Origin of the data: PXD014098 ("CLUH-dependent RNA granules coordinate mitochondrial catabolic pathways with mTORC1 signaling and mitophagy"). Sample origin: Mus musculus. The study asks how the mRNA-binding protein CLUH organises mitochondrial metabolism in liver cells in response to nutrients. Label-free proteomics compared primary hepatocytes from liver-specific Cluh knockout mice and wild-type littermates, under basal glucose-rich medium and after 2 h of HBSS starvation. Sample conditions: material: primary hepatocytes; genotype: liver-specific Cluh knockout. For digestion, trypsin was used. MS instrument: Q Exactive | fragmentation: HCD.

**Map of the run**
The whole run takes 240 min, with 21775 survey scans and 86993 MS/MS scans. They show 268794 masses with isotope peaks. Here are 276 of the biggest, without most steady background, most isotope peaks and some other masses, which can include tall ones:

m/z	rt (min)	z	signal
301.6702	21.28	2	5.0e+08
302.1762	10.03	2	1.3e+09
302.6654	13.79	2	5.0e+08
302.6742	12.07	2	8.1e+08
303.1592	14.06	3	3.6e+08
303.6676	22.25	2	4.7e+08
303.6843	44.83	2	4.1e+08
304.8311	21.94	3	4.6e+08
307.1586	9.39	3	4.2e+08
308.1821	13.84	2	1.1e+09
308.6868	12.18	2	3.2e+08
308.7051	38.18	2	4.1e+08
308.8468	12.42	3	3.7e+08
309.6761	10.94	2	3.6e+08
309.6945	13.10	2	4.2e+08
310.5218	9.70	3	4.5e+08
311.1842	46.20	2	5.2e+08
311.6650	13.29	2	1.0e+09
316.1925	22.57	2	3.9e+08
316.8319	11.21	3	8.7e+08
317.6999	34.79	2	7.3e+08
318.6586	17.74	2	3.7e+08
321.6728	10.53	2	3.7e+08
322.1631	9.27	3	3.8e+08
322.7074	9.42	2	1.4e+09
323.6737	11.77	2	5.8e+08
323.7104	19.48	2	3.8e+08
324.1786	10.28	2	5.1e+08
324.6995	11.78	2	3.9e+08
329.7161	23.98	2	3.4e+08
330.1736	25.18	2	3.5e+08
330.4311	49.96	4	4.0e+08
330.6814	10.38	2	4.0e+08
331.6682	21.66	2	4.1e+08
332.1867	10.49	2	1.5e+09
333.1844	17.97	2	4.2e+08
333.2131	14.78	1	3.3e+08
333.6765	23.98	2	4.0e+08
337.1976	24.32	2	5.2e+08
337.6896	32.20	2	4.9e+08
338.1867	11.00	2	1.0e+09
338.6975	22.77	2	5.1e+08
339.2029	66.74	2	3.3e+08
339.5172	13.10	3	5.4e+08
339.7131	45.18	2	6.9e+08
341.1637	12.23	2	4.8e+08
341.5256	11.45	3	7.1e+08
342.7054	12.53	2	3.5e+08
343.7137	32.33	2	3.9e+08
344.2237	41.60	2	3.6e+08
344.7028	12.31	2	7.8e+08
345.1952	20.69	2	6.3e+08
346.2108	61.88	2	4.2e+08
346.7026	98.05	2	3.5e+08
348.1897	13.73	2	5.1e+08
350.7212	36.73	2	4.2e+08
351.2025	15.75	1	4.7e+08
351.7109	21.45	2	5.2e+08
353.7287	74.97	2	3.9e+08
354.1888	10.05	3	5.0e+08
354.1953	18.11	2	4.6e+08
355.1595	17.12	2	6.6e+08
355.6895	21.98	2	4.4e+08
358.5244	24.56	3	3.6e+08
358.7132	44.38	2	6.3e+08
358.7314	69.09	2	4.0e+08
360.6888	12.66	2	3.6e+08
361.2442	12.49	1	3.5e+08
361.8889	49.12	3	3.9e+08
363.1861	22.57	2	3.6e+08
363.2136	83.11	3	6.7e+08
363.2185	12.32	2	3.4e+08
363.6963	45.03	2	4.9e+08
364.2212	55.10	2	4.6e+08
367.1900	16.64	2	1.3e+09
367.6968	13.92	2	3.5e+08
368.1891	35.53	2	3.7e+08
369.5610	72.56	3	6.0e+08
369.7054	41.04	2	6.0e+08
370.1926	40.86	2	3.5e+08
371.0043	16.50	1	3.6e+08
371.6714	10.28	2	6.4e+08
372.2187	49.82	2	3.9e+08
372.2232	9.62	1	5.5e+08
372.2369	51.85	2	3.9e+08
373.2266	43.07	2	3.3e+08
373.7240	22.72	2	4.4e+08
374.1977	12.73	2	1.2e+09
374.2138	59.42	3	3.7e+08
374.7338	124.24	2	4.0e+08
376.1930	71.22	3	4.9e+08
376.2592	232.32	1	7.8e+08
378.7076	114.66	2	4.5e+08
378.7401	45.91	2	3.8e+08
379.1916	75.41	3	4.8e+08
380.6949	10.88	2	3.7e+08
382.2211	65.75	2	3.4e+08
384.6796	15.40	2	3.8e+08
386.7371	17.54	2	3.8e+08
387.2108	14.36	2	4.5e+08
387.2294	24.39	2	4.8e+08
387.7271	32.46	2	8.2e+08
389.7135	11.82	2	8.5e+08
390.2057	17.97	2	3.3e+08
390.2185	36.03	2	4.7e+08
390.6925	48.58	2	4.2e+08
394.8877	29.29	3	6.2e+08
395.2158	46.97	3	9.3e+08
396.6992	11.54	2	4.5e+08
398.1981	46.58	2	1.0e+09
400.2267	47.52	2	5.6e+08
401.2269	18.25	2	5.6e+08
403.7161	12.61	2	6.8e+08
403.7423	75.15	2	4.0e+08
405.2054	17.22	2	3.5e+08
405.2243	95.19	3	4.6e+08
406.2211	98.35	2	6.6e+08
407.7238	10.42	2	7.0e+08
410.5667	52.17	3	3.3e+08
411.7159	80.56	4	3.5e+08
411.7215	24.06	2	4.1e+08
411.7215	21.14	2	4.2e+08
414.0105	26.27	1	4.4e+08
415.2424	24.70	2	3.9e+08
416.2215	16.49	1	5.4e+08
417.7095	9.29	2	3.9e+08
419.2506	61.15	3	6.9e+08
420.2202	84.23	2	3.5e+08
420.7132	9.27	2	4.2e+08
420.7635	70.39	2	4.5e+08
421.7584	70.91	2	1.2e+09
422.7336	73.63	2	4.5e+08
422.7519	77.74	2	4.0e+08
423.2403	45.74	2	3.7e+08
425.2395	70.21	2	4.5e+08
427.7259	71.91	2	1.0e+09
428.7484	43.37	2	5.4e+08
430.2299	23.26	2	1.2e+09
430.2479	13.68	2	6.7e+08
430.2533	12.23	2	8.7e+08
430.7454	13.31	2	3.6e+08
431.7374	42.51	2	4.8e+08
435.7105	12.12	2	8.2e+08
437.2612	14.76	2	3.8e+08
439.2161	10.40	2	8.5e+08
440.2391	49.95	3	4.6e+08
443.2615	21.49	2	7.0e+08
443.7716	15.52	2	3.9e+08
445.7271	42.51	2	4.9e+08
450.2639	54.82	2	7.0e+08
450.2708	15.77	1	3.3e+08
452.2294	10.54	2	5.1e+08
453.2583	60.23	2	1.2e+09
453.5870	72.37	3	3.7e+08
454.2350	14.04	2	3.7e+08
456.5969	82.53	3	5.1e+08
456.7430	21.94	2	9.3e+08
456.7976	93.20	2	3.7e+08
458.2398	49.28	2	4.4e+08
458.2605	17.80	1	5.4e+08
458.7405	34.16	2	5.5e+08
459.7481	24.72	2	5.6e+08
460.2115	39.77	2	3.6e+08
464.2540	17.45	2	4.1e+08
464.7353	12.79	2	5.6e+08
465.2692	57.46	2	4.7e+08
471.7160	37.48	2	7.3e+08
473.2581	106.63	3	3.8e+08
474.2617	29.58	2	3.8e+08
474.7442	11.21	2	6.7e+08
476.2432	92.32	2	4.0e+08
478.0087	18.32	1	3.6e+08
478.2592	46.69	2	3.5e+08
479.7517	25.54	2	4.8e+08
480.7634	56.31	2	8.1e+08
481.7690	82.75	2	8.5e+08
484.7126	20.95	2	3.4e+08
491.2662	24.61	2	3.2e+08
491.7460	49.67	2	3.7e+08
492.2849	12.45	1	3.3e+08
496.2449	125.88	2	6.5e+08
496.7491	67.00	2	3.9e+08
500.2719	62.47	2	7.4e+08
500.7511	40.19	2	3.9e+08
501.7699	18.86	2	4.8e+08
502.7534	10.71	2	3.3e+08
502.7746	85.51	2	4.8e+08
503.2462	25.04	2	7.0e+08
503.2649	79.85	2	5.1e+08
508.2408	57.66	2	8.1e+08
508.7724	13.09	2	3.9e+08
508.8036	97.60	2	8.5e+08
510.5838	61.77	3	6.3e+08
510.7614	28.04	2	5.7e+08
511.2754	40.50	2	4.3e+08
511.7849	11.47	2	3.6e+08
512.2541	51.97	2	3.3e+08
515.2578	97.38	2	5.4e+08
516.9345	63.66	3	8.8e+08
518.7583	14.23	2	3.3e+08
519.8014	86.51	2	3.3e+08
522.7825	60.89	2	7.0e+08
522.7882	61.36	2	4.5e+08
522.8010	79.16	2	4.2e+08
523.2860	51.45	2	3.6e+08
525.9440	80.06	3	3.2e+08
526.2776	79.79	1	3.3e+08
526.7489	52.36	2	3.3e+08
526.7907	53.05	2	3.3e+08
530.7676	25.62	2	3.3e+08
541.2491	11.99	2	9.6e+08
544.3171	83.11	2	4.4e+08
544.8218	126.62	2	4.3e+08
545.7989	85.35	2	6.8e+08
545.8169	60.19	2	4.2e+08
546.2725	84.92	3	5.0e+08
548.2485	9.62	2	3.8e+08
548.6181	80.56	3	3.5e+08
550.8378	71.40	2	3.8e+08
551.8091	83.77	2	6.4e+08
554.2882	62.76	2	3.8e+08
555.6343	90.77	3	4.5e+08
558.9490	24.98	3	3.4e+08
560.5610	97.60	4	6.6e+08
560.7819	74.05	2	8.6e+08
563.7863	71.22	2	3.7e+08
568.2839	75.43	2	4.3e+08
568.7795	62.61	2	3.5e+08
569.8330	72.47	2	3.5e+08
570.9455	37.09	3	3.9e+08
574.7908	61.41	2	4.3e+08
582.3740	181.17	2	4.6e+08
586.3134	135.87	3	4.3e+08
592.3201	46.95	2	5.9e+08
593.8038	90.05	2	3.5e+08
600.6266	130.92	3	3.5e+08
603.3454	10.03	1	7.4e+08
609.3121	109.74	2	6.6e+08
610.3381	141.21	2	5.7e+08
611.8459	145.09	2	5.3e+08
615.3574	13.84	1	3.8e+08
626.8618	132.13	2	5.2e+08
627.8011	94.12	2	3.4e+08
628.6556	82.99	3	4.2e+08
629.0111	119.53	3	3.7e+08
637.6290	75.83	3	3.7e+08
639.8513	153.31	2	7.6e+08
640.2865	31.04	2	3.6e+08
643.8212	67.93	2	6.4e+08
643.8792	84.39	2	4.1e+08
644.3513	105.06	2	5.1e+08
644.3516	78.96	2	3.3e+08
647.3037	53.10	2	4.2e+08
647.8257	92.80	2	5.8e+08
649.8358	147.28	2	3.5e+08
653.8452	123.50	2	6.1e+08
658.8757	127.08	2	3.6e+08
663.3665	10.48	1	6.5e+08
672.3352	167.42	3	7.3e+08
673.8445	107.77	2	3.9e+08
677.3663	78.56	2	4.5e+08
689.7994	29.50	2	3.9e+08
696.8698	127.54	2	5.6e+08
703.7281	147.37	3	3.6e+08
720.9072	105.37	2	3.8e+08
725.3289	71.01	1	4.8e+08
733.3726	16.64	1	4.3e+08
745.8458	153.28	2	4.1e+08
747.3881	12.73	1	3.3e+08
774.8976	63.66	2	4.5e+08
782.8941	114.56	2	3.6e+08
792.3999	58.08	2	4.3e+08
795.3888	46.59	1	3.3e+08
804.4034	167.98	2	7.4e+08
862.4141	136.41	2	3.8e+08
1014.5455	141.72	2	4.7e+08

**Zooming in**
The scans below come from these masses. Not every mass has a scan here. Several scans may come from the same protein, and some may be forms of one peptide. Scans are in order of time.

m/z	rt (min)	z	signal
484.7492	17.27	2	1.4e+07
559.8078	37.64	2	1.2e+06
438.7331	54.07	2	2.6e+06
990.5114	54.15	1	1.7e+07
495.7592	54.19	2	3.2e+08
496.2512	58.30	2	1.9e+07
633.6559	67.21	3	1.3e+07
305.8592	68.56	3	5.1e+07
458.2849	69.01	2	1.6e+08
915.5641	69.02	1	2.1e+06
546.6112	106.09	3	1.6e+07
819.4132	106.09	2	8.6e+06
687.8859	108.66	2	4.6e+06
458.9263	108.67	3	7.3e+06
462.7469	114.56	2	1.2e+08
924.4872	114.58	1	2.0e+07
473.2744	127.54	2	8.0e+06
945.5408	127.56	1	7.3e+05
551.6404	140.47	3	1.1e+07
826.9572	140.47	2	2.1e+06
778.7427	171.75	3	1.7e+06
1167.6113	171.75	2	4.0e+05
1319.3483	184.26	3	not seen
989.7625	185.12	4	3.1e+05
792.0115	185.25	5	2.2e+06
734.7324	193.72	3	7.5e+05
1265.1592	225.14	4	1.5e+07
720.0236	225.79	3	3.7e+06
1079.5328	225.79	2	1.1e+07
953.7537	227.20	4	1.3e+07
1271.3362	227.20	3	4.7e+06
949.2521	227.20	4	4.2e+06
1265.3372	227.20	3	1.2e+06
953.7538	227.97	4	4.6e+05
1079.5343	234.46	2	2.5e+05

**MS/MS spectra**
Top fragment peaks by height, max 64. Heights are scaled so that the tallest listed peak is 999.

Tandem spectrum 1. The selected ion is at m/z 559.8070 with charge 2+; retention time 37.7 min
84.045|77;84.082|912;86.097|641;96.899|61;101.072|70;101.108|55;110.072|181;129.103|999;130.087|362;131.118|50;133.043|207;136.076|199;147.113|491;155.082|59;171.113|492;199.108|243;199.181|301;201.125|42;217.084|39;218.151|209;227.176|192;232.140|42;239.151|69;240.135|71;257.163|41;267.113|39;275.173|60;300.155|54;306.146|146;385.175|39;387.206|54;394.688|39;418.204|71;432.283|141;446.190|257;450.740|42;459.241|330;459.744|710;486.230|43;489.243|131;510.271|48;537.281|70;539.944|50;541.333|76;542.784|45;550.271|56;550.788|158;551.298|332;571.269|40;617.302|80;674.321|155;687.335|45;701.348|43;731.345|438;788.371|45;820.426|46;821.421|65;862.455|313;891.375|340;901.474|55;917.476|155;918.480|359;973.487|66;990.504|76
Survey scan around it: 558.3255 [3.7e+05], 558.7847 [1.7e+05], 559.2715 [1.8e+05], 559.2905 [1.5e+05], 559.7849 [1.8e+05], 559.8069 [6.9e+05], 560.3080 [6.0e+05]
Leading candidate: KQSDLDTLAK
Probability: 99%
Source protein: Ornithine transcarbamylase, mitochondrial (Otc, P11725)
Fragment ions: 84.045 = imm. Q-NH3; 84.082 = imm. K-NH3; 86.097 = imm. L/I; 101.072 = imm. Q; 101.108 = a1; 129.103 = y1-H2O; 130.087 = y1-NH3; 147.113 = y1; 201.125 = y2-NH3; 218.151 = y2; 239.151 = b2-H2O; 240.135 = b2-NH3; 257.163 = b2; 394.688 = b7^2; 432.283 = y4; 551.298 = precursor-NH3^2; 687.335 = b6; 788.371 = b7; 862.455 = y8; 901.474 = b8; 973.487 = y9-NH3; 990.504 = y9

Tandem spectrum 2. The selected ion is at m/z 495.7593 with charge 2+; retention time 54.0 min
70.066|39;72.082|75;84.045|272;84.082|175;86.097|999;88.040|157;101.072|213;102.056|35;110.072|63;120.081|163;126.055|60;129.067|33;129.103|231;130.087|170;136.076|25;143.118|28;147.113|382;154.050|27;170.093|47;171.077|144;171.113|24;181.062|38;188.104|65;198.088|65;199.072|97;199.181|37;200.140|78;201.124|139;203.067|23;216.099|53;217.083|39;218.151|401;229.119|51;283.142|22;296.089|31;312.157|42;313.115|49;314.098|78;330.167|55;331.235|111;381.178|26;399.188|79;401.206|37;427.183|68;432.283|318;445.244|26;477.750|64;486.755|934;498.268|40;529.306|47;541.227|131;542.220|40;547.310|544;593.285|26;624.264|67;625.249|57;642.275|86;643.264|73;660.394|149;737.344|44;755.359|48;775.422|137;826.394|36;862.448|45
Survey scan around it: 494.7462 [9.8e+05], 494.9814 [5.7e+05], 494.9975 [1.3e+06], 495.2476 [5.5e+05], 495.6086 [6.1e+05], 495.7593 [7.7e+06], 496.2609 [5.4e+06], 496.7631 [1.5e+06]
Relative to scan 1, the neutral mass is about 128.10 Da lighter. Recurring here: that scan's y1, y2, y4 and y8.
Leading candidate: QSDLDTLAK
Probability: 99%
Source protein: Ornithine transcarbamylase, mitochondrial (Otc, P11725)
Fragment ions: 84.045 = imm. Q-NH3; 84.082 = imm. K-NH3; 86.097 = imm. L/I; 88.040 = imm. D; 101.072 = a1; 129.103 = y1-H2O; 130.087 = y1-NH3; 147.113 = y1; 188.104 = a2; 198.088 = b2-H2O; 199.072 = b2-NH3; 200.140 = y2-H2O; 201.124 = y2-NH3; 203.067 = internal SD; 216.099 = b2; 217.083 = internal DT; 218.151 = y2; 229.119 = internal DL; 312.157 = internal LDT-H2O; 313.115 = b3-H2O; 314.098 = b3-NH3; 330.167 = internal LDT; 331.235 = y3; 401.206 = internal DTLA; 427.183 = b4-NH3; 432.283 = y4; 486.755 = precursor-H2O^2; 541.227 = b5-H2O; 547.310 = y5; 642.275 = b6-H2O; 643.264 = b6-NH3; 660.394 = y6; 755.359 = b7-H2O; 775.422 = y7; 826.394 = b8-H2O; 862.448 = y8

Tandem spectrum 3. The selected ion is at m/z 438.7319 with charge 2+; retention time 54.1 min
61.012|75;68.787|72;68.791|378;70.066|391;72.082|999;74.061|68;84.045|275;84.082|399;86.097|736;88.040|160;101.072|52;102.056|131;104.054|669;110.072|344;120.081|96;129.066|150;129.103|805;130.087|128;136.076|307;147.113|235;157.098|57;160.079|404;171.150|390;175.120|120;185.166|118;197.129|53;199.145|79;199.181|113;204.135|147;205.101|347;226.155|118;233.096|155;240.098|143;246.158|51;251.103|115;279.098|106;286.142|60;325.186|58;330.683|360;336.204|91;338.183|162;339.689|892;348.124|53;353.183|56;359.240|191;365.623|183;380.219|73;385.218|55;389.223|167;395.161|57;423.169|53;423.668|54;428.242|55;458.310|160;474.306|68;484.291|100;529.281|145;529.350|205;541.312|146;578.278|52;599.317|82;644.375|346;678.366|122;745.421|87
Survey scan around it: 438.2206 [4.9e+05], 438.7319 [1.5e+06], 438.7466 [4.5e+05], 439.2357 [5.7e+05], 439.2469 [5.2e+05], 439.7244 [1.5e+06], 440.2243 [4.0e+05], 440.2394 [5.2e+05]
Leading candidate: MTDAVLAR
Probability: 90%
Source protein: Ornithine transcarbamylase, mitochondrial (Otc, P11725)
Fragment ions: 72.082 = imm. V; 74.061 = imm. T; 86.097 = imm. L/I; 88.040 = imm. D; 104.054 = imm. M; 175.120 = y1; 205.101 = a2; 233.096 = b2; 246.158 = y2; 286.142 = internal DAV; 348.124 = b3; 359.240 = y3; 458.310 = y4; 529.350 = y5; 644.375 = y6; 745.421 = y7

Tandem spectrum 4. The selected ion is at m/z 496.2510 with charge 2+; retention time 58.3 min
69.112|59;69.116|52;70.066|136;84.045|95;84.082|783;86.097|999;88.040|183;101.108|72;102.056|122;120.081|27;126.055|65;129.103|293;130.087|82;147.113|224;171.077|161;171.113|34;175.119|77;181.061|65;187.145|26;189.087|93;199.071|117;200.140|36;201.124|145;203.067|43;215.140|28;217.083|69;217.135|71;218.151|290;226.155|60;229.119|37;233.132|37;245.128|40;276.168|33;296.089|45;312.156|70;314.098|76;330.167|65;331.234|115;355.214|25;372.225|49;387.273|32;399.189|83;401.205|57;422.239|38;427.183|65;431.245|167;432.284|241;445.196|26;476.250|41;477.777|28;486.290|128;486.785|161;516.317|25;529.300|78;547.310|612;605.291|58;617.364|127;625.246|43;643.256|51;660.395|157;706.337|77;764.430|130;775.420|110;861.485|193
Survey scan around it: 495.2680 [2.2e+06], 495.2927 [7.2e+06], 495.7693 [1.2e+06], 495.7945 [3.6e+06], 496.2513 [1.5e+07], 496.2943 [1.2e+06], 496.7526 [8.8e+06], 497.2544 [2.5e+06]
Compared with scan 2, this peptide measures about 0.98 Da heavier. Shared peaks include that scan's y1, y2, y3, y4, y5, y6 and y7. Moved by the same mass: that scan's b2 to 217.083.
Leading candidate: Q(+0.98)SDLDTLAK
Probability: 99%
Source protein: Ornithine transcarbamylase, mitochondrial (Otc, P11725)
Fragment ions: 84.082 = imm. K-NH3; 86.097 = imm. L/I; 88.040 = imm. D; 101.108 = imm. K; 102.056 = a1; 129.103 = y1-H2O; 130.087 = y1-NH3; 147.113 = y1; 187.145 = internal TL-CO; 189.087 = a2; 199.071 = b2-H2O; 200.140 = y2-H2O; 201.124 = y2-NH3; 203.067 = internal SD; 215.140 = internal TL; 217.083 = b2; 218.151 = y2; 229.119 = internal DL; 312.156 = internal LDT-H2O; 314.098 = b3-H2O; 330.167 = internal LDT; 331.234 = y3; 401.205 = internal DTLA; 427.183 = b4-H2O; 432.284 = y4; 445.196 = b4; 529.300 = y5-H2O; 547.310 = y5; 643.256 = b6-H2O; 660.395 = y6; 775.420 = y7

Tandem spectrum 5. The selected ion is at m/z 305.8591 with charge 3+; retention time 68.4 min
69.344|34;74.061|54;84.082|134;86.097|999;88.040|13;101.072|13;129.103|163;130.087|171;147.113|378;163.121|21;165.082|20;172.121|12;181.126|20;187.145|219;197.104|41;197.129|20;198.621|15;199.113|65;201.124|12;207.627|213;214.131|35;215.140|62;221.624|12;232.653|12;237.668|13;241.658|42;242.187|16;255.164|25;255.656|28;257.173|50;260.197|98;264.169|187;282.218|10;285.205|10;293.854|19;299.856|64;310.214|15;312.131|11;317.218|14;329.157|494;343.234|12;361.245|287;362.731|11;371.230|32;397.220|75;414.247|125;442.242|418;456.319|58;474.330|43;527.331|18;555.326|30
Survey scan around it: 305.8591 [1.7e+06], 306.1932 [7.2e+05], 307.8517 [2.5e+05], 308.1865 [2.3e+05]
Leading candidate: GRDLLTLK
Probability: 99%
Source protein: Ornithine transcarbamylase, mitochondrial (Otc, P11725)
Fragment ions: 74.061 = y1^2; 84.082 = imm. K-NH3; 86.097 = imm. L/I; 88.040 = imm. D; 129.103 = y1-H2O; 130.087 = y1-NH3; 147.113 = y1; 165.082 = b3^2; 172.121 = y3-H2O^2; 181.126 = y3^2; 187.145 = internal LT-CO; 197.104 = b2-NH3; 197.129 = internal LT-H2O; 214.131 = b2; 215.140 = internal LT; 221.624 = b4^2; 237.668 = y4^2; 242.187 = y2-H2O; 260.197 = y2; 285.205 = y5-H2O^2; 299.856 = precursor-H2O^3; 312.131 = b3-NH3; 329.157 = b3; 343.234 = y3-H2O; 361.245 = y3; 414.247 = a4; 442.242 = b4; 456.319 = y4-H2O; 474.330 = y4; 527.331 = a5; 555.326 = b5

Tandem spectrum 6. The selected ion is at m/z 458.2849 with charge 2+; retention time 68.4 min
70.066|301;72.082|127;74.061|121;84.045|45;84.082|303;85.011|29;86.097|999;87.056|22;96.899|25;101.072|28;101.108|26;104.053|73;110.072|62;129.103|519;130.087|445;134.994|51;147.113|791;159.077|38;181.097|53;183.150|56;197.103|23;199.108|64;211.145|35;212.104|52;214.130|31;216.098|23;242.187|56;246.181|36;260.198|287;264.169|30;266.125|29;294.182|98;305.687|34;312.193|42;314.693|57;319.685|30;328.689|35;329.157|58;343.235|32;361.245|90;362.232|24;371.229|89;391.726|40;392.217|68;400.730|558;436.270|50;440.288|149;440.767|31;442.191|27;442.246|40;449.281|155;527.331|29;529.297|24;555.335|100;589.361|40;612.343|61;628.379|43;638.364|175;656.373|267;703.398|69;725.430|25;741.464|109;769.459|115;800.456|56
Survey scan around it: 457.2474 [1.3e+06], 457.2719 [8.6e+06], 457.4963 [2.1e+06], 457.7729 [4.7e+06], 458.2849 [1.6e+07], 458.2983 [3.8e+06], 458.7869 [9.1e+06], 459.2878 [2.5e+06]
Same neutral mass as scan 5, in a different charge state and at about the same time. Recurring here: that scan's b2, b3, b4, y1, y2 and y3.
Leading candidate: GRDLLTLK
Probability: 99%
Source protein: Ornithine transcarbamylase, mitochondrial (Otc, P11725)
Fragment ions: 74.061 = imm. T; 84.082 = imm. K-NH3; 86.097 = imm. L/I; 101.108 = imm. K; 129.103 = y1-H2O; 130.087 = y1-NH3; 147.113 = y1; 197.103 = b2-NH3; 214.130 = b2; 242.187 = y2-H2O; 260.198 = y2; 319.685 = b6-H2O^2; 328.689 = b6^2; 329.157 = b3; 343.235 = y3-H2O; 361.245 = y3; 442.246 = b4; 449.281 = precursor-H2O^2; 628.379 = a6; 638.364 = b6-H2O; 656.373 = b6; 741.464 = a7; 769.459 = b7

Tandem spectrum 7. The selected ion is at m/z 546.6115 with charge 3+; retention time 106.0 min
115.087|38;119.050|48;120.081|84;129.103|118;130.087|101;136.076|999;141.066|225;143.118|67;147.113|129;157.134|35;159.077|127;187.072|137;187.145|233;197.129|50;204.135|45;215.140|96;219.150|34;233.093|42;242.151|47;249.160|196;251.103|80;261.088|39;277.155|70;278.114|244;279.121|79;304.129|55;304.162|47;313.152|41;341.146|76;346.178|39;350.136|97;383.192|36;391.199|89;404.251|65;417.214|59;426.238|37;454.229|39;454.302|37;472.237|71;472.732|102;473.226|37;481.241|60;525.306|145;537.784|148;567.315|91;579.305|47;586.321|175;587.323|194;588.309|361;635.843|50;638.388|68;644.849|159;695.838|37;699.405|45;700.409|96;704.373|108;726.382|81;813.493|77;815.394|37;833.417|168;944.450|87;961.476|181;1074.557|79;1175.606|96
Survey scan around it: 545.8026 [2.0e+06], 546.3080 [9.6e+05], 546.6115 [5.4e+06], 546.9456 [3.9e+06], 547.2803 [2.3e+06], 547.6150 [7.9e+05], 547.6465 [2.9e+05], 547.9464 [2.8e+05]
Leading candidate: ADYLTLQEHYGSLK
Probability: 99%
Source protein: Ornithine transcarbamylase, mitochondrial (Otc, P11725)
Fragment ions: 129.103 = y1-H2O; 130.087 = y1-NH3; 136.076 = imm. Y; 147.113 = y1; 159.077 = a2; 187.072 = b2; 187.145 = internal LT-CO; 197.129 = internal LT-H2O; 215.140 = internal LT; 242.151 = internal LQ; 249.160 = internal YL-CO; 277.155 = internal YL; 350.136 = b3; 404.251 = y4; 417.214 = y7^2; 472.237 = y8-H2O^2; 472.732 = y8-NH3^2; 481.241 = y8^2; 537.784 = y9^2; 567.315 = y5; 579.305 = y10-H2O^2; 588.309 = y10^2; 635.843 = y11-H2O^2; 644.849 = y11^2; 704.373 = y6; 726.382 = y12^2; 833.417 = y7; 944.450 = y8-NH3; 961.476 = y8; 1074.557 = y9; 1175.606 = y10

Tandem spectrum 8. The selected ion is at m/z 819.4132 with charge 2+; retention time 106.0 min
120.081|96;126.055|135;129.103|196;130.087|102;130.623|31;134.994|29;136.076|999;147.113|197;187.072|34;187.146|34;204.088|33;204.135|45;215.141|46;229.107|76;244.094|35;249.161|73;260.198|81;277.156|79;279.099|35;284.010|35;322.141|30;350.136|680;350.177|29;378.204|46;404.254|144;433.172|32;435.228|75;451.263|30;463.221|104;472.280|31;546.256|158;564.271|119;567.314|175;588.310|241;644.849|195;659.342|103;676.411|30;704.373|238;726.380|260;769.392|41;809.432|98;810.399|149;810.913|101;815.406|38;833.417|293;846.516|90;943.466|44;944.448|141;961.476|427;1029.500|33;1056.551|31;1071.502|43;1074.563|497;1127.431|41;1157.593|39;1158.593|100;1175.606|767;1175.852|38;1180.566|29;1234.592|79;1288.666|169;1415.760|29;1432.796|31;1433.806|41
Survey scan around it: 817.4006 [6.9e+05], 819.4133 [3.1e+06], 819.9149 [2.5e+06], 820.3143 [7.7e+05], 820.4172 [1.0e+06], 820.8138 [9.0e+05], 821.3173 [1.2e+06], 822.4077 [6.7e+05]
Same neutral mass as scan 7, in a different charge state and at about the same time. The peaks in common include that scan's y6, y7, y8, y9, y10, y10^2, y11^2 and y12^2.
Leading candidate: ADYLTLQEHYGSLK
Probability: 99%
Source protein: Ornithine transcarbamylase, mitochondrial (Otc, P11725)
Fragment ions: 129.103 = y1-H2O; 130.087 = y1-NH3; 136.076 = imm. Y; 147.113 = y1; 187.072 = b2; 187.146 = internal LT-CO; 215.141 = internal LT; 249.161 = internal YL-CO; 260.198 = y2; 277.156 = internal YL; 279.099 = internal DY; 322.141 = a3; 350.136 = b3; 378.204 = internal YLT; 404.254 = y4; 435.228 = a4; 463.221 = b4; 546.256 = b5-H2O; 564.271 = b5; 567.314 = y5; 588.310 = y10^2; 644.849 = y11^2; 659.342 = b6-H2O; 704.373 = y6; 726.380 = y12^2; 810.399 = precursor-H2O^2; 815.406 = y7-H2O; 833.417 = y7; 943.466 = y8-H2O; 944.448 = y8-NH3; 961.476 = y8; 1056.551 = y9-H2O; 1071.502 = b9; 1074.563 = y9; 1157.593 = y10-H2O; 1158.593 = y10-NH3; 1175.606 = y10; 1234.592 = b10

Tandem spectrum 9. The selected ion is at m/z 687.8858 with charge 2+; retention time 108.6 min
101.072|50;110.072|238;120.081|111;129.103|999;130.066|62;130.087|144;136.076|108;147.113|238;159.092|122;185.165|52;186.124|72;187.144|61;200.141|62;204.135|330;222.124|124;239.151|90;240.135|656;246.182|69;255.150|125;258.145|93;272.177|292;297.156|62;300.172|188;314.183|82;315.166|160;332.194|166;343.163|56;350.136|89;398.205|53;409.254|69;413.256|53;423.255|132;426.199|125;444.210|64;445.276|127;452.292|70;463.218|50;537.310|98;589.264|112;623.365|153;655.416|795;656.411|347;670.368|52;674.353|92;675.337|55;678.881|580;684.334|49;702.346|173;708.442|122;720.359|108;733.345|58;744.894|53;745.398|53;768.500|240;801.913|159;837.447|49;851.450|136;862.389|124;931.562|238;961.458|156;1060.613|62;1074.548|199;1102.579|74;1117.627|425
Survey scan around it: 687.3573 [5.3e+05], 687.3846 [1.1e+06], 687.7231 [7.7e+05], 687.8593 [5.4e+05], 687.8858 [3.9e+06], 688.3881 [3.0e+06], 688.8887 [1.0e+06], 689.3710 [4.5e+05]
Leading candidate: Q(+0.98)KGEYLPLLQGK
Probability: 99%
Source protein: Ornithine transcarbamylase, mitochondrial (Otc, P11725)
Fragment ions: 101.072 = imm. Q; 129.103 = y1-H2O; 130.087 = y1-NH3; 136.076 = imm. Y; 147.113 = y1; 186.124 = y2-H2O; 204.135 = y2; 240.135 = b2-H2O; 258.145 = b2; 297.156 = b3-H2O; 314.183 = y3-H2O; 315.166 = b3; 332.194 = y3; 350.136 = internal GEY; 426.199 = b4-H2O; 444.210 = b4; 445.276 = y4; 463.218 = internal GEYL; 589.264 = b5-H2O; 623.365 = y11^2; 655.416 = y6; 678.881 = precursor-H2O^2; 702.346 = b6-H2O; 720.359 = b6; 768.500 = y7; 931.562 = y8; 1060.613 = y9; 1117.627 = y10

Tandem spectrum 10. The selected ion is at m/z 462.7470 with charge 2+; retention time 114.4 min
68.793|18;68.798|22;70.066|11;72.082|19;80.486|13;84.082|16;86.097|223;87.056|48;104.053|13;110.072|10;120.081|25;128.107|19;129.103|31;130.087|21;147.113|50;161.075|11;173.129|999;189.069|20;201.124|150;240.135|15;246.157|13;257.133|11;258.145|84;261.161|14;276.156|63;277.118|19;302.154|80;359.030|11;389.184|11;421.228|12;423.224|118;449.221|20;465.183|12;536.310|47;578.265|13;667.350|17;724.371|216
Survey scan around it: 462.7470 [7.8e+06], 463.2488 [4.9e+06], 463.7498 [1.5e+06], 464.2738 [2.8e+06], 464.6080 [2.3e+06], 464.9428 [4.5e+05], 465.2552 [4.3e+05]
Leading candidate: SLGMIFEK
Probability: 99%
Source protein: Ornithine transcarbamylase, mitochondrial (Otc, P11725)
Fragment ions: 84.082 = imm. K-NH3; 86.097 = imm. L/I; 104.053 = imm. M; 120.081 = imm. F; 129.103 = y1-H2O; 130.087 = y1-NH3; 147.113 = y1; 161.075 = internal GM-CO; 173.129 = a2; 189.069 = internal GM; 201.124 = b2; 240.135 = b3-H2O; 258.145 = b3; 261.161 = internal IF; 276.156 = y2; 277.118 = internal FE; 302.154 = internal LGM; 389.184 = b4; 423.224 = y3; 449.221 = internal GMIF; 536.310 = y4; 667.350 = y5; 724.371 = y6

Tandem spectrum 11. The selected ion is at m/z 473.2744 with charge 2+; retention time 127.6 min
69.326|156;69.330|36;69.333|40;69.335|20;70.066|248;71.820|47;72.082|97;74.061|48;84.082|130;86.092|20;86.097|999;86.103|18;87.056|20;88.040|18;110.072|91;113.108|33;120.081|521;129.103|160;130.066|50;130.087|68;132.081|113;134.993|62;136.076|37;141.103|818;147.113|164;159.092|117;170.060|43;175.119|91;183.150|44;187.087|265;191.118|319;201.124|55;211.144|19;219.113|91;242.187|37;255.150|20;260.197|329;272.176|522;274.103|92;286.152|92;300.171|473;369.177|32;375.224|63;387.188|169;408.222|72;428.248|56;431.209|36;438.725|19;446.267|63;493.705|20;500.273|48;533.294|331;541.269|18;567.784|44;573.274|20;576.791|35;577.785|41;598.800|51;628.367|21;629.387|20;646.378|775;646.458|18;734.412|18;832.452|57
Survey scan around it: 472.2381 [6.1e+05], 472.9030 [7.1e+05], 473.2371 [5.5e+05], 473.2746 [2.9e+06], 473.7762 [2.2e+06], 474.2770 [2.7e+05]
Leading candidate: LWLSADLK
Probability: 99%
Source protein: Ornithine transcarbamylase, mitochondrial (Otc, P11725)
Fragment ions: 84.082 = imm. K-NH3; 86.097 = imm. L/I; 88.040 = imm. D; 129.103 = y1-H2O; 130.087 = y1-NH3; 147.113 = y1; 159.092 = imm. W; 201.124 = internal LS; 242.187 = y2-H2O; 260.197 = y2; 272.176 = a2; 274.103 = internal SAD; 300.171 = b2; 375.224 = y3; 387.188 = internal LSAD; 408.222 = y7-NH3^2; 428.248 = y4-H2O; 533.294 = y5; 628.367 = y6-H2O; 646.378 = y6; 832.452 = y7

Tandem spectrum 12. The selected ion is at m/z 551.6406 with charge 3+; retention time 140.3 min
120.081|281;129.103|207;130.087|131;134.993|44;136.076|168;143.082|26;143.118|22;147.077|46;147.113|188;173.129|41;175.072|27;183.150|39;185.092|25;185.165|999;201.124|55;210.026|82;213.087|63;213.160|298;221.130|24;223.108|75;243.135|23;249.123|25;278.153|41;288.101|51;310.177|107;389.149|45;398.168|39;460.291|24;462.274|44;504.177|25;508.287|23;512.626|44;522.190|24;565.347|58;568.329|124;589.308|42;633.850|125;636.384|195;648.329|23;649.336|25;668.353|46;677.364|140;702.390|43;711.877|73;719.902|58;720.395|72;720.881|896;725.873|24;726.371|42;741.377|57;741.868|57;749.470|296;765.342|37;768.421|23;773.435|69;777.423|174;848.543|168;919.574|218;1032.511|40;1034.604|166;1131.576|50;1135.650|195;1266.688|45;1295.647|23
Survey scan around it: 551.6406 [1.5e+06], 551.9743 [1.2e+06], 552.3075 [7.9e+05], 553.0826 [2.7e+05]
Leading candidate: VLSSMTDAVLARVYK
Probability: 99%
Source protein: Ornithine transcarbamylase, mitochondrial (Otc, P11725)
Fragment ions: 129.103 = y1-H2O; 130.087 = y1-NH3; 136.076 = imm. Y; 147.077 = y2-NH3^2; 147.113 = y1; 173.129 = internal LS-CO; 175.072 = internal SS; 185.165 = a2; 201.124 = internal LS; 213.160 = b2; 310.177 = y2; 460.291 = y8^2; 565.347 = y4; 568.329 = y10^2; 633.850 = y11^2; 636.384 = y5; 668.353 = y12-H2O^2; 677.364 = y12^2; 711.877 = y13-H2O^2; 720.881 = y13^2; 749.470 = y6; 768.421 = y14-H2O^2; 777.423 = y14^2; 848.543 = y7; 919.574 = y8; 1034.604 = y9; 1135.650 = y10; 1266.688 = y11
Further peaks fit a co-eluting peptide: GIRFDLALTEEQMK (3+, m/z 550.96): 278.153 = y2; 589.308 = b5; 702.390 = b6; 765.342 = y6; 773.435 = b7

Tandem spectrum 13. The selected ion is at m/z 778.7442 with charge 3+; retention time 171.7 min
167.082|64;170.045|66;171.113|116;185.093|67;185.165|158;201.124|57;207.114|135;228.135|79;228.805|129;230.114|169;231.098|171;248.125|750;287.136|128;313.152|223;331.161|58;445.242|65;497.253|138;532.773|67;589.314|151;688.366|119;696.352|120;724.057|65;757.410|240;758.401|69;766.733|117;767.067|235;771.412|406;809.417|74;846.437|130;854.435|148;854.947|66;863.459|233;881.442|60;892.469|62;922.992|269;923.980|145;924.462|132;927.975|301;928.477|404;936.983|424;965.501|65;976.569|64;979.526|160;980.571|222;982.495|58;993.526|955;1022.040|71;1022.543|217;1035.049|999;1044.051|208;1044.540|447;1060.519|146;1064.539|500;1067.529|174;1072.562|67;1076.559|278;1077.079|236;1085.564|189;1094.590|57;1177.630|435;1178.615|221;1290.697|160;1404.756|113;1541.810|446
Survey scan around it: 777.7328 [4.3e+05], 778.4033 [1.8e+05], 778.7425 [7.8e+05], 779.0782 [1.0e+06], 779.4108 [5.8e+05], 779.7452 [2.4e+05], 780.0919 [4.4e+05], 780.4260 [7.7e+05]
Leading candidate: TRLSTETGFALLGGHPSFLTTQ
Probability: 99%
Source protein: Ornithine transcarbamylase, mitochondrial (Otc, P11725)
Fragment ions: 167.082 = internal PS-H2O; 171.113 = internal LG; 185.093 = internal PS; 201.124 = internal LS; 228.135 = internal LGG; 230.114 = y2-H2O; 231.098 = y2-NH3; 248.125 = y2; 331.161 = y3-H2O; 445.242 = internal PSFL; 497.253 = b9^2; 532.773 = b10^2; 589.314 = b11^2; 688.366 = b6; 696.352 = y6; 771.412 = b15^2; 846.437 = b8; 854.435 = b17-H2O^2; 854.947 = b17-NH3^2; 863.459 = b17^2; 927.975 = b18-H2O^2; 928.477 = b18-NH3^2; 936.983 = b18^2; 982.495 = y19^2; 993.526 = b19^2; 1035.049 = b20-H2O^2; 1044.051 = b20^2; 1064.539 = b10; 1085.564 = b21-H2O^2; 1094.590 = b21^2; 1177.630 = b11; 1290.697 = b12; 1404.756 = b14; 1541.810 = b15

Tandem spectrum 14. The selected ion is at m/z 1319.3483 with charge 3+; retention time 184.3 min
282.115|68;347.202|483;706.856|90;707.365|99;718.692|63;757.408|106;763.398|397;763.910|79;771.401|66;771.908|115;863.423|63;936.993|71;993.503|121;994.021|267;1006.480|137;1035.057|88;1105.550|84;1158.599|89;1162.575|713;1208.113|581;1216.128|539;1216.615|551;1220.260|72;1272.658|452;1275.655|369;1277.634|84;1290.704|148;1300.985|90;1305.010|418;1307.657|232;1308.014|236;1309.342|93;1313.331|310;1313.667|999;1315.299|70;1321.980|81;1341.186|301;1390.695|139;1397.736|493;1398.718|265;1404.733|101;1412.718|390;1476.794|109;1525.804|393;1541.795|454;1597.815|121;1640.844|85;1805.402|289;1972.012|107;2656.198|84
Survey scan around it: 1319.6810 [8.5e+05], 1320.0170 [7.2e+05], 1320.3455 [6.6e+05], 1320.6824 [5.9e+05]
Relative to scan 13, this peptide measures about 1621.81 Da heavier. Shared peaks include that scan's b12, b14, b15, b15^2 and b18^2.
Leading candidate: TRLSTETGFALLGGHPSFLTTQDIHLGVNESLTDTAR
Probability: 90%
Source protein: Ornithine transcarbamylase, mitochondrial (Otc, P11725)
Fragment ions: 347.202 = y3; 706.856 = y13^2; 763.398 = y7; 771.401 = b15^2; 771.908 = b15^2 M+1; 936.993 = b18^2; 993.503 = b9; 1006.480 = y9; 1035.057 = b20-H2O^2; 1105.550 = y10; 1158.599 = b22^2; 1162.575 = y11; 1208.113 = y22^2; 1216.128 = b23^2; 1272.658 = b24^2; 1275.655 = y12; 1290.704 = b12; 1313.331 = precursor-H2O^3; 1313.667 = precursor-NH3^3; 1341.186 = b25^2; 1397.736 = b26^2; 1404.733 = b14; 1412.718 = y13; 1525.804 = y14; 1541.795 = b15; 1640.844 = y15; 1805.402 = b34^2

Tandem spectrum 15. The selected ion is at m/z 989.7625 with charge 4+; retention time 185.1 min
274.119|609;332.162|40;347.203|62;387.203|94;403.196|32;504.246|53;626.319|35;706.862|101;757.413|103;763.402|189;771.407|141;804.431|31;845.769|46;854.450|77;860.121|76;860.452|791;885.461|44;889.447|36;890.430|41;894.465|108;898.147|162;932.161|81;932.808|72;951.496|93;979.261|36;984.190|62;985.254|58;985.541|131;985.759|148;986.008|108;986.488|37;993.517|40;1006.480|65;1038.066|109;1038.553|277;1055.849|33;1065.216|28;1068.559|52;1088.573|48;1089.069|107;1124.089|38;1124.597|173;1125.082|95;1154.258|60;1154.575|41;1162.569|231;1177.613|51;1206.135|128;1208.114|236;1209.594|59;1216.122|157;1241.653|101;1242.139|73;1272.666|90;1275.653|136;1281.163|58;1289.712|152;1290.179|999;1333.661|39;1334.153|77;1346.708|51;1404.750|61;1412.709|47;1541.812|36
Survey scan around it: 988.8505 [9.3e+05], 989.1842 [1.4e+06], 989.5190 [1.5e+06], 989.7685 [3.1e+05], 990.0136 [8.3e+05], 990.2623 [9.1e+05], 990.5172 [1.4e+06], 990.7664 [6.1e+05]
The same neutral mass as scan 14, in a different charge state. Recurring here: that scan's y3, y7, y9, y11, y12, y13, y13^2 and y22^2.
Leading candidate: TRLSTETGFALLGGHPSFLTTQDIHLGVNESLTDTAR
Probability: 90%
Source protein: Ornithine transcarbamylase, mitochondrial (Otc, P11725)
Fragment ions: 332.162 = internal PSF; 347.203 = y3; 706.862 = y13^2; 763.402 = y7; 771.407 = b15^2; 854.450 = b17-H2O^2; 889.447 = y25^3; 894.465 = b25^3; 932.161 = b26^3; 984.190 = b28^3; 985.254 = precursor-H2O^4; 986.008 = y18^2; 993.517 = b9; 1006.480 = y9; 1065.216 = b30^3; 1162.569 = y11; 1177.613 = b11; 1208.114 = y22^2; 1216.122 = b23^2; 1272.666 = b24^2; 1275.653 = y12; 1333.661 = y25^2; 1334.153 = y25^2 M+1; 1404.750 = b14; 1412.709 = y13; 1541.812 = b15

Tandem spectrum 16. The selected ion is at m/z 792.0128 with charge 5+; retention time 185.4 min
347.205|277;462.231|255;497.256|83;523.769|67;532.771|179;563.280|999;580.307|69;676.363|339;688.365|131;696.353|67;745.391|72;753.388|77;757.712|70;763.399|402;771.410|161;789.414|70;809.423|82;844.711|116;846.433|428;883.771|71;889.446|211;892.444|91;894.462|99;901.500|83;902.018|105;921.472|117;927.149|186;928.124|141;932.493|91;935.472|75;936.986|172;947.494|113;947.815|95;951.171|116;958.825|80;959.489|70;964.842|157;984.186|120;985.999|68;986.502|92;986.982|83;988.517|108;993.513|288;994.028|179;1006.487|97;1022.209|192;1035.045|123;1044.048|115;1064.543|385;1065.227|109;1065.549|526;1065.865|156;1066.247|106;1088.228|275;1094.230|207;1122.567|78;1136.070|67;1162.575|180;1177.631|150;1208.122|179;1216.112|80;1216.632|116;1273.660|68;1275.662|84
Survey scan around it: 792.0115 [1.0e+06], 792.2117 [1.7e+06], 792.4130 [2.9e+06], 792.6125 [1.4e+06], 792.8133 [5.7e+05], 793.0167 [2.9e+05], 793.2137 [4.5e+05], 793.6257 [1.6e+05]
The same neutral mass as scan 14, in a different charge state. Recurring here: that scan's b18^2, b23^2, y3, y7, y9, y11, y12 and y22^2.
Leading candidate: TRLSTETGFALLGGHPSFLTTQDIHLGVNESLTDTAR
Probability: 99%
Source protein: Ornithine transcarbamylase, mitochondrial (Otc, P11725)
Fragment ions: 347.205 = y3; 462.231 = y4; 497.256 = b9^2; 523.769 = b10-H2O^2; 532.771 = b10^2; 563.280 = y5; 580.307 = b11-H2O^2; 676.363 = y6; 688.365 = b6; 745.391 = y7-H2O; 763.399 = y7; 771.410 = b15^2; 789.414 = b7; 846.433 = b8; 889.446 = y25^3; 892.444 = y8; 894.462 = b25^3; 927.149 = y26^3; 935.472 = y17^2; 936.986 = b18^2; 951.171 = b27^3; 964.842 = y27^3; 984.186 = b28^3; 985.999 = y18^2; 986.502 = y18^2 M+1; 988.517 = y28^3; 993.513 = b9; 1006.487 = y9; 1022.209 = b29^3; 1035.045 = b20-H2O^2; 1044.048 = b20^2; 1064.543 = b10; 1065.227 = b30^3; 1094.230 = b31^3; 1162.575 = y11; 1177.631 = b11; 1208.122 = y22^2; 1216.112 = b23^2; 1275.662 = y12

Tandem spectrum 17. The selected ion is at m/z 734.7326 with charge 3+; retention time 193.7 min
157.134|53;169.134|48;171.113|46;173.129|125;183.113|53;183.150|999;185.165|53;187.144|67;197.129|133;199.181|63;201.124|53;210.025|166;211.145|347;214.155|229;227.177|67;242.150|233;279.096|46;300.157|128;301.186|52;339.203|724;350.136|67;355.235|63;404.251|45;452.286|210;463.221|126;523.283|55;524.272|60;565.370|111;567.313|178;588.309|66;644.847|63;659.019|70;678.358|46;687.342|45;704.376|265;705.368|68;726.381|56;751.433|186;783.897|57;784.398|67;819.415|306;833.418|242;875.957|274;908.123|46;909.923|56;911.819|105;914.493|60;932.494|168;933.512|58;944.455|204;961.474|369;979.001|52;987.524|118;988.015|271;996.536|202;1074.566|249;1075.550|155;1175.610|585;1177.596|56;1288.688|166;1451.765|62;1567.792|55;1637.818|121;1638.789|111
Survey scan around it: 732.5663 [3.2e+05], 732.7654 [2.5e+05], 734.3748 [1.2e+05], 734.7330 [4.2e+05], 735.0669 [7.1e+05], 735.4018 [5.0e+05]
Against scan 7, this peptide measures about 564.36 Da heavier. The peaks in common include scan 7's y6, y7, y8, y9, y10, y10^2, y11^2 and y12^2. Moved by the same mass: that scan's b2 to 751.433 (b7 here), b3 to 914.493 (b8 here).
Leading candidate: PIQILADYLTLQEHYGSLK
Probability: 99%
Source protein: Ornithine transcarbamylase, mitochondrial (Otc, P11725)
Fragment ions: 173.129 = internal SL-CO; 183.113 = internal SL-H2O; 183.150 = a2; 199.181 = internal IL-CO; 201.124 = internal SL; 211.145 = b2; 214.155 = internal IQ-CO; 227.177 = internal IL; 242.150 = internal IQ; 279.096 = internal DY; 300.157 = internal LAD; 339.203 = b3; 350.136 = internal ADY; 355.235 = internal IQI; 404.251 = y4; 452.286 = b4; 463.221 = internal LADY; 565.370 = b5; 567.313 = y5; 588.309 = y10^2; 644.847 = y11^2; 687.342 = y6-NH3; 704.376 = y6; 726.381 = y12^2; 751.433 = b7; 783.897 = y13^2; 784.398 = y13^2 M+1; 819.415 = y14^2; 833.418 = y7; 875.957 = y15^2; 914.493 = b8; 932.494 = y16^2; 944.455 = y8-NH3; 961.474 = y8; 987.524 = y17-H2O^2; 988.015 = y17-NH3^2; 996.536 = y17^2; 1074.566 = y9; 1175.610 = y10; 1288.688 = y11; 1451.765 = y12; 1637.818 = y14

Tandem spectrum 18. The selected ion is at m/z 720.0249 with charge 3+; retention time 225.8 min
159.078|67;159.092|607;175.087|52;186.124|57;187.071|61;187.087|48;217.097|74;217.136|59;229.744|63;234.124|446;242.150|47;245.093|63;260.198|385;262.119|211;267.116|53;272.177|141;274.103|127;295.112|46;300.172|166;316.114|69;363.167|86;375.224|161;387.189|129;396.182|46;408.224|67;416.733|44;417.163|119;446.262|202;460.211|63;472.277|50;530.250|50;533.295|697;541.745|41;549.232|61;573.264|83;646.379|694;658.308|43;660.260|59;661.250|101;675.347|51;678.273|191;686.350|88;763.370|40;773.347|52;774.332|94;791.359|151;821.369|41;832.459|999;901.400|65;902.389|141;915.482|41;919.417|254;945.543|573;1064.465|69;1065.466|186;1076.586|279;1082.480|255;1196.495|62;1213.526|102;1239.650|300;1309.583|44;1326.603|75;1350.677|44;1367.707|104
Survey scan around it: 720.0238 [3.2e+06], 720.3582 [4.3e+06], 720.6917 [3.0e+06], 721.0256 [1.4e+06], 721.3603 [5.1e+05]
Compared with scan 11, the neutral mass is about 1212.52 Da heavier. The peaks in common include scan 11's y2, y3, y5, y6 and y7.
Leading candidate: NFTGEEIQYMLWLSADLK
Probability: 99%
Source protein: Ornithine transcarbamylase, mitochondrial (Otc, P11725)
Fragment ions: 159.078 = internal TG; 159.092 = imm. W; 187.071 = internal GE; 234.124 = a2; 242.150 = internal IQ; 245.093 = b2-NH3; 260.198 = y2; 262.119 = b2; 267.116 = internal YM-CO; 272.177 = internal LW-CO; 274.103 = internal SAD; 295.112 = internal YM; 300.172 = internal LW; 316.114 = internal GEE; 363.167 = b3; 375.224 = y3; 387.189 = internal LSAD; 408.224 = y7-NH3^2; 416.733 = y7^2; 417.163 = internal TGEE; 446.262 = y4; 533.295 = y5; 549.232 = b5; 646.379 = y6; 660.260 = b6-H2O; 661.250 = b6-NH3; 675.347 = y11-H2O^2; 678.273 = b6; 773.347 = b7-H2O; 774.332 = b7-NH3; 791.359 = b7; 832.459 = y7; 901.400 = b8-H2O; 902.389 = b8-NH3; 919.417 = b8; 945.543 = y8; 1064.465 = b9-H2O; 1076.586 = y9; 1082.480 = b9; 1196.495 = b10-NH3; 1213.526 = b10; 1239.650 = y10; 1309.583 = b11-NH3; 1326.603 = b11; 1350.677 = y11-NH3; 1367.707 = y11

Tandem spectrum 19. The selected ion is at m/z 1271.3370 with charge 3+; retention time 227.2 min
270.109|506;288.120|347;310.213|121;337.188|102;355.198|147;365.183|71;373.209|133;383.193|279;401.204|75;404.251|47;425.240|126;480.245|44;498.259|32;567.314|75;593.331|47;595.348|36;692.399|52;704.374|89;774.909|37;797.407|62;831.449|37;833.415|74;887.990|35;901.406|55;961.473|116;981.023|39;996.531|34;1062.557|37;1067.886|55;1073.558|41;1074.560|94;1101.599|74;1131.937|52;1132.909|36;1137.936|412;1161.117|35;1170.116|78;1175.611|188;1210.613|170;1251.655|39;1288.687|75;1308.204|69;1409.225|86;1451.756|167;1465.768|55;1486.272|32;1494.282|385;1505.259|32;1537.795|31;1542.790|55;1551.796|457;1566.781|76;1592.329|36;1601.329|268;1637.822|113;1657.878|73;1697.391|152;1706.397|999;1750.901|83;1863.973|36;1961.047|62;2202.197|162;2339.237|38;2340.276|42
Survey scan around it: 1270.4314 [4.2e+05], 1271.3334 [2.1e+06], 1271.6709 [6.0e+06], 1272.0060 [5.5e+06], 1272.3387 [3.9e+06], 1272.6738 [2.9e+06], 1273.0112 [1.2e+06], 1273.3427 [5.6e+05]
Against scan 17, this peptide measures about 1609.81 Da heavier. Shared peaks include scan 17's y7, y8, y9, y10, y11, y12, y14 and y17^2.
Leading candidate: EASIPIVN(+0.98)GLSDLYHPIQILADYLTLQEHYGSLK
Probability: 99%
Source protein: Ornithine transcarbamylase, mitochondrial (Otc, P11725)
Fragment ions: 270.109 = b3-H2O; 288.120 = b3; 310.213 = internal PIV; 373.209 = a4; 383.193 = b4-H2O; 401.204 = b4; 404.251 = y4; 425.240 = internal PIVN(+0.98); 480.245 = b5-H2O; 498.259 = b5; 567.314 = y5; 593.331 = b6-H2O; 595.348 = internal PIVN(+0.98)GL; 692.399 = b7-H2O; 704.374 = y6; 833.415 = y7; 961.473 = y8; 996.531 = y17^2; 1074.560 = y9; 1101.599 = y19^2; 1161.117 = y20-H2O^2; 1170.116 = y20^2; 1175.611 = y10; 1251.655 = y21^2; 1288.687 = y11; 1308.204 = y22^2; 1409.225 = y24^2; 1451.756 = y12; 1465.768 = y25^2; 1494.282 = y26^2; 1542.790 = y27-H2O^2; 1551.796 = y27^2; 1566.781 = y13; 1592.329 = y28-H2O^2; 1601.329 = y28^2; 1637.822 = y14; 1657.878 = y29^2; 1697.391 = y30-H2O^2; 1706.397 = y30^2; 1750.901 = y15; 1863.973 = y16; 2202.197 = y19; 2339.237 = y20

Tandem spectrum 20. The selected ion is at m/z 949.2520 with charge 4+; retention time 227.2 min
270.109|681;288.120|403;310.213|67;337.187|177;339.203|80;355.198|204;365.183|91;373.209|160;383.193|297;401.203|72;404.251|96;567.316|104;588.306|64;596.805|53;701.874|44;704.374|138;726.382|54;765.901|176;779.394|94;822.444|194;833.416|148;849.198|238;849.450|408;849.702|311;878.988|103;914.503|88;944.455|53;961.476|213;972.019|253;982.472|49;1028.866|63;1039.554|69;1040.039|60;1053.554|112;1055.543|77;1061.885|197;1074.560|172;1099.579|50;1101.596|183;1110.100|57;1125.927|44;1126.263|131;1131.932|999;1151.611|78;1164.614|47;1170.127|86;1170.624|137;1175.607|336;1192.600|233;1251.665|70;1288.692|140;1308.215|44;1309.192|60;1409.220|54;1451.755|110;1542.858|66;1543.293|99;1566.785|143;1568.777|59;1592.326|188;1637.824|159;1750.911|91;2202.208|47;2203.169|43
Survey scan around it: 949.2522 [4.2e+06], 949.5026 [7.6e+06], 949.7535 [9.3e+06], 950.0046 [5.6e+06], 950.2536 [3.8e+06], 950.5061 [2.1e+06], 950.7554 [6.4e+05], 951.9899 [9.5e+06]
Relative to scan 19, the neutral mass is about 18.01 Da lighter. Recurring here: that scan's y12, y13, y14, y15, y19^2, y20^2, y21^2 and y24^2. Shifted by that mass, divided by the ion's charge: scan 19's y28^2 to 1592.326.
Leading candidate: EASIPIVN(-17.03)GLSDLYHPIQILADYLTLQEHYGSLK
Probability: 70%
Other contenders: none of these, probability 30%
Source protein: Ornithine transcarbamylase, mitochondrial (Otc, P11725), if the peptide is right
Fragment ions: 270.109 = b3-H2O; 288.120 = b3; 310.213 = internal PIV; 339.203 = internal PIQ; 373.209 = a4; 383.193 = b4-H2O; 401.203 = b4; 404.251 = y4; 567.316 = y5; 588.306 = y10^2; 704.374 = y6; 726.382 = y12^2; 833.416 = y7; 944.455 = y8-NH3; 961.476 = y8; 1028.866 = y27^3; 1061.885 = y28^3; 1074.560 = y9; 1099.579 = y29^3; 1101.596 = y19^2; 1131.932 = y30^3; 1170.127 = y20^2; 1170.624 = y20^2 M+1; 1175.607 = y10; 1251.665 = y21^2; 1288.692 = y11; 1409.220 = y24^2; 1451.755 = y12; 1566.785 = y13; 1592.326 = y28^2; 1637.824 = y14; 1750.911 = y15

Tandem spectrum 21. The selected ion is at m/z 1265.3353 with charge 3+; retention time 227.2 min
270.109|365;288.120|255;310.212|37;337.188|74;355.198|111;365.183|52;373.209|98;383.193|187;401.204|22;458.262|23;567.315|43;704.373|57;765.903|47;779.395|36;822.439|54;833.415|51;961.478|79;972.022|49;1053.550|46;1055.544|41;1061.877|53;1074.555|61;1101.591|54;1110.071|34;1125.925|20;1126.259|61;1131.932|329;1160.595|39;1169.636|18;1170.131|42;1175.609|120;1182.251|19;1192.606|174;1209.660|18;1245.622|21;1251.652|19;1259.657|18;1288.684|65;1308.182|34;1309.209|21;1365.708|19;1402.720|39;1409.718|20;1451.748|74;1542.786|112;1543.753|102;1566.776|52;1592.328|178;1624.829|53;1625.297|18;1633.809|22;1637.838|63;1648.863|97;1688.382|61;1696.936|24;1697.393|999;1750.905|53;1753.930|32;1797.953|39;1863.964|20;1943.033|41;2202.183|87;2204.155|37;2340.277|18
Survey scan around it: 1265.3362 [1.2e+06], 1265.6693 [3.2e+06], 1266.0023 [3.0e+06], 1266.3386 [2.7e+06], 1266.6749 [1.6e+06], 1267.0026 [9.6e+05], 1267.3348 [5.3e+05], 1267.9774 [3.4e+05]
Relative to scan 19, this peptide measures about 18.01 Da lighter. Shared peaks include that scan's y14, y15, y16, y19, y19^2, y20^2, y21^2 and y22^2. Shifted by that mass, divided by the ion's charge: that scan's y27^2 to 1542.786, y28^2 to 1592.328, y29^2 to 1648.863, y30^2 to 1697.393.
Leading candidate: EASIPIVN(-17.03)GLSDLYHPIQILADYLTLQEHYGSLK
Probability: 70%
Other contenders: none of these, probability 30%
Source protein: Ornithine transcarbamylase, mitochondrial (Otc, P11725), if the peptide is right
Fragment ions: 270.109 = b3-H2O; 288.120 = b3; 310.212 = internal PIV; 373.209 = a4; 383.193 = b4-H2O; 401.204 = b4; 567.315 = y5; 704.373 = y6; 833.415 = y7; 961.478 = y8; 1074.555 = y9; 1101.591 = y19^2; 1170.131 = y20^2; 1175.609 = y10; 1251.652 = y21^2; 1259.657 = precursor-NH3^3; 1288.684 = y11; 1308.182 = y22^2; 1365.708 = y23^2; 1451.748 = y12; 1542.786 = y27^2; 1566.776 = y13; 1592.328 = y28^2; 1637.838 = y14; 1648.863 = y29^2; 1688.382 = y30-H2O^2; 1697.393 = y30^2; 1750.905 = y15; 1753.930 = y31^2; 1863.964 = y16; 2202.183 = y19

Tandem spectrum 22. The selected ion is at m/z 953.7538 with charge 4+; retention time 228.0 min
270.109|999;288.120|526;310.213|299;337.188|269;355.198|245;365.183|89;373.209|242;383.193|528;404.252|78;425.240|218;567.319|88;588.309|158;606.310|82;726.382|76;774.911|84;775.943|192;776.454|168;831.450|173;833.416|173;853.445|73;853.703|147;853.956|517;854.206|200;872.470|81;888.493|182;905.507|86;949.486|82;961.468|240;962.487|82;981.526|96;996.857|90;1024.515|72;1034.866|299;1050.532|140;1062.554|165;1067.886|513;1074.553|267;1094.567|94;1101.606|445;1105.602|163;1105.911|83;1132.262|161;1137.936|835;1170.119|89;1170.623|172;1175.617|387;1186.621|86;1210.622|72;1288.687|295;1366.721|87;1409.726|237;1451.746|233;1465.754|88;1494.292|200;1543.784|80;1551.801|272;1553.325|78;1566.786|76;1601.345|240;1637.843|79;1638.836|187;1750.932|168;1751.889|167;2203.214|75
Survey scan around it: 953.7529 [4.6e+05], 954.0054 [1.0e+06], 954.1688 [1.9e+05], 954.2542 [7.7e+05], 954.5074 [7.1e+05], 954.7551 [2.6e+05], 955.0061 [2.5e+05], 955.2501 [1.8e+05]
Same neutral mass as scan 19, at another charge. Recurring here: scan 19's y14, y15, y19^2, y20^2, y25^2, y26^2, y27^2 and y28^2.
Leading candidate: EASIPIVN(+0.98)GLSDLYHPIQILADYLTLQEHYGSLK
Probability: 75%
Other contenders: none of these, probability 25%
Source protein: Ornithine transcarbamylase, mitochondrial (Otc, P11725), if the peptide is right
Fragment ions: 270.109 = b3-H2O; 288.120 = b3; 310.213 = internal PIV; 383.193 = b4-H2O; 404.252 = y4; 425.240 = internal PIVN(+0.98); 567.319 = y5; 588.309 = y10^2; 726.382 = y12^2; 833.416 = y7; 872.470 = y22^3; 949.486 = precursor-NH3^4; 961.468 = y8; 1034.866 = y27^3; 1067.886 = y28^3; 1074.553 = y9; 1101.606 = y19^2; 1105.602 = y29^3; 1137.936 = y30^3; 1170.119 = y20^2; 1170.623 = y20^2 M+1; 1175.617 = y10; 1288.687 = y11; 1451.746 = y12; 1465.754 = y25^2; 1494.292 = y26^2; 1551.801 = y27^2; 1566.786 = y13; 1601.345 = y28^2; 1637.843 = y14; 1750.932 = y15

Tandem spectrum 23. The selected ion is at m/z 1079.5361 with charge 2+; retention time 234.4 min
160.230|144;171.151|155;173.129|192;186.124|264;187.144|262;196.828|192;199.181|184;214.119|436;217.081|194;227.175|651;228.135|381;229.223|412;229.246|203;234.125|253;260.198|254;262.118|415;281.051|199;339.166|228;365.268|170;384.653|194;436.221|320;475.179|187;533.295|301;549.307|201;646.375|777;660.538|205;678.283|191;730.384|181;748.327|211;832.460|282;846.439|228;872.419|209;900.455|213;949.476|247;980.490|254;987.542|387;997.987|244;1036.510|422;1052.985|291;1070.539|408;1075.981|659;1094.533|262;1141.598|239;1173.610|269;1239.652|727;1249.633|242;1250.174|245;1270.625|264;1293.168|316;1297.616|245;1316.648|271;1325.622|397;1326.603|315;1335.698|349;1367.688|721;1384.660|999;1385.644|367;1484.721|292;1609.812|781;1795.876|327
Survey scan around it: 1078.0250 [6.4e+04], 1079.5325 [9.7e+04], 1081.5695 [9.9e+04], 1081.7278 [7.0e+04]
Same neutral mass as scan 18, in a different charge state, but 9 min later. The peaks in common include that scan's b6, b11, y2, y5, y6, y7, y10 and y11.
Leading candidate: NFTGEEIQYMLWLSADLK
Probability: 99%
Source protein: Ornithine transcarbamylase, mitochondrial (Otc, P11725)
Fragment ions: 234.125 = a2; 260.198 = y2; 262.118 = b2; 533.295 = y5; 646.375 = y6; 678.283 = b6; 832.460 = y7; 1070.539 = precursor-H2O^2; 1239.652 = y10; 1326.603 = b11; 1367.688 = y11; 1609.812 = y13; 1795.876 = y15

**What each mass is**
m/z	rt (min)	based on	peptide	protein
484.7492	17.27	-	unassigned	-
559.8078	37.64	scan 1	KQSDLDTLAK	Otc
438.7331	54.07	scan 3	MTDAVLAR	Otc
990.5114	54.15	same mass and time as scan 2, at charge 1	QSDLDTLAK	Otc
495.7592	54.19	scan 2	QSDLDTLAK	Otc
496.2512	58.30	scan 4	Q(+0.98)SDLDTLAK	Otc
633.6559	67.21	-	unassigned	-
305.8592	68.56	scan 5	GRDLLTLK	Otc
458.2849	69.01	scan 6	GRDLLTLK	Otc
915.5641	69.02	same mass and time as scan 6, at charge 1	GRDLLTLK	Otc
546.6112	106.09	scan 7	ADYLTLQEHYGSLK	Otc
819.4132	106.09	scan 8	ADYLTLQEHYGSLK	Otc
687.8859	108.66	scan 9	Q(+0.98)KGEYLPLLQGK	Otc
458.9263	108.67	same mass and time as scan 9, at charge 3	Q(+0.98)KGEYLPLLQGK	Otc
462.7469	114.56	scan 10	SLGMIFEK	Otc
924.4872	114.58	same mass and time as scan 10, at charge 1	SLGMIFEK	Otc
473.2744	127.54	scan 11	LWLSADLK	Otc
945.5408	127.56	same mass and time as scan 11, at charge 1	LWLSADLK	Otc
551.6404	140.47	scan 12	VLSSMTDAVLARVYK	Otc
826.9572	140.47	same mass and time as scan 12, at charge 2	VLSSMTDAVLARVYK	Otc
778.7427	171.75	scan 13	TRLSTETGFALLGGHPSFLTTQ	Otc
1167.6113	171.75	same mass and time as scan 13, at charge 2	TRLSTETGFALLGGHPSFLTTQ	Otc
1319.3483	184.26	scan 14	TRLSTETGFALLGGHPSFLTTQDIHLGVNESLTDTAR	Otc
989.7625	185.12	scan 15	TRLSTETGFALLGGHPSFLTTQDIHLGVNESLTDTAR	Otc
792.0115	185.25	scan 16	TRLSTETGFALLGGHPSFLTTQDIHLGVNESLTDTAR	Otc
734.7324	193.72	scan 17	PIQILADYLTLQEHYGSLK	Otc
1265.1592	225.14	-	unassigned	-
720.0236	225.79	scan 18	NFTGEEIQYMLWLSADLK	Otc
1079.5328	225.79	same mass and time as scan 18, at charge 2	NFTGEEIQYMLWLSADLK	Otc
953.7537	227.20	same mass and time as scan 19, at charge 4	EASIPIVN(+0.98)GLSDLYHPIQILADYLTLQEHYGSLK	Otc
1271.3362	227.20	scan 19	EASIPIVN(+0.98)GLSDLYHPIQILADYLTLQEHYGSLK	Otc
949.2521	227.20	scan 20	EASIPIVN(-17.03)GLSDLYHPIQILADYLTLQEHYGSLK (uncertain)	Otc, if the peptide is right
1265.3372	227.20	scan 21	EASIPIVN(-17.03)GLSDLYHPIQILADYLTLQEHYGSLK (uncertain)	Otc, if the peptide is right
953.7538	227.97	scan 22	EASIPIVN(+0.98)GLSDLYHPIQILADYLTLQEHYGSLK (uncertain)	Otc, if the peptide is right
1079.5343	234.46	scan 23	NFTGEEIQYMLWLSADLK	Otc

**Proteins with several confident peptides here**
- Scans 1, 2, 3, 4, 5, 6, 7, 8, 9, 10, 11, 12, 13, 14, 15, 16, 17, 18, 19 and 23: 14 peptides of Ornithine transcarbamylase, mitochondrial (Otc, P11725). These scans cover residues 39-64, 69-88 and 93-187 of its 354 residues. Scans 20, 21 and 22 may belong here too.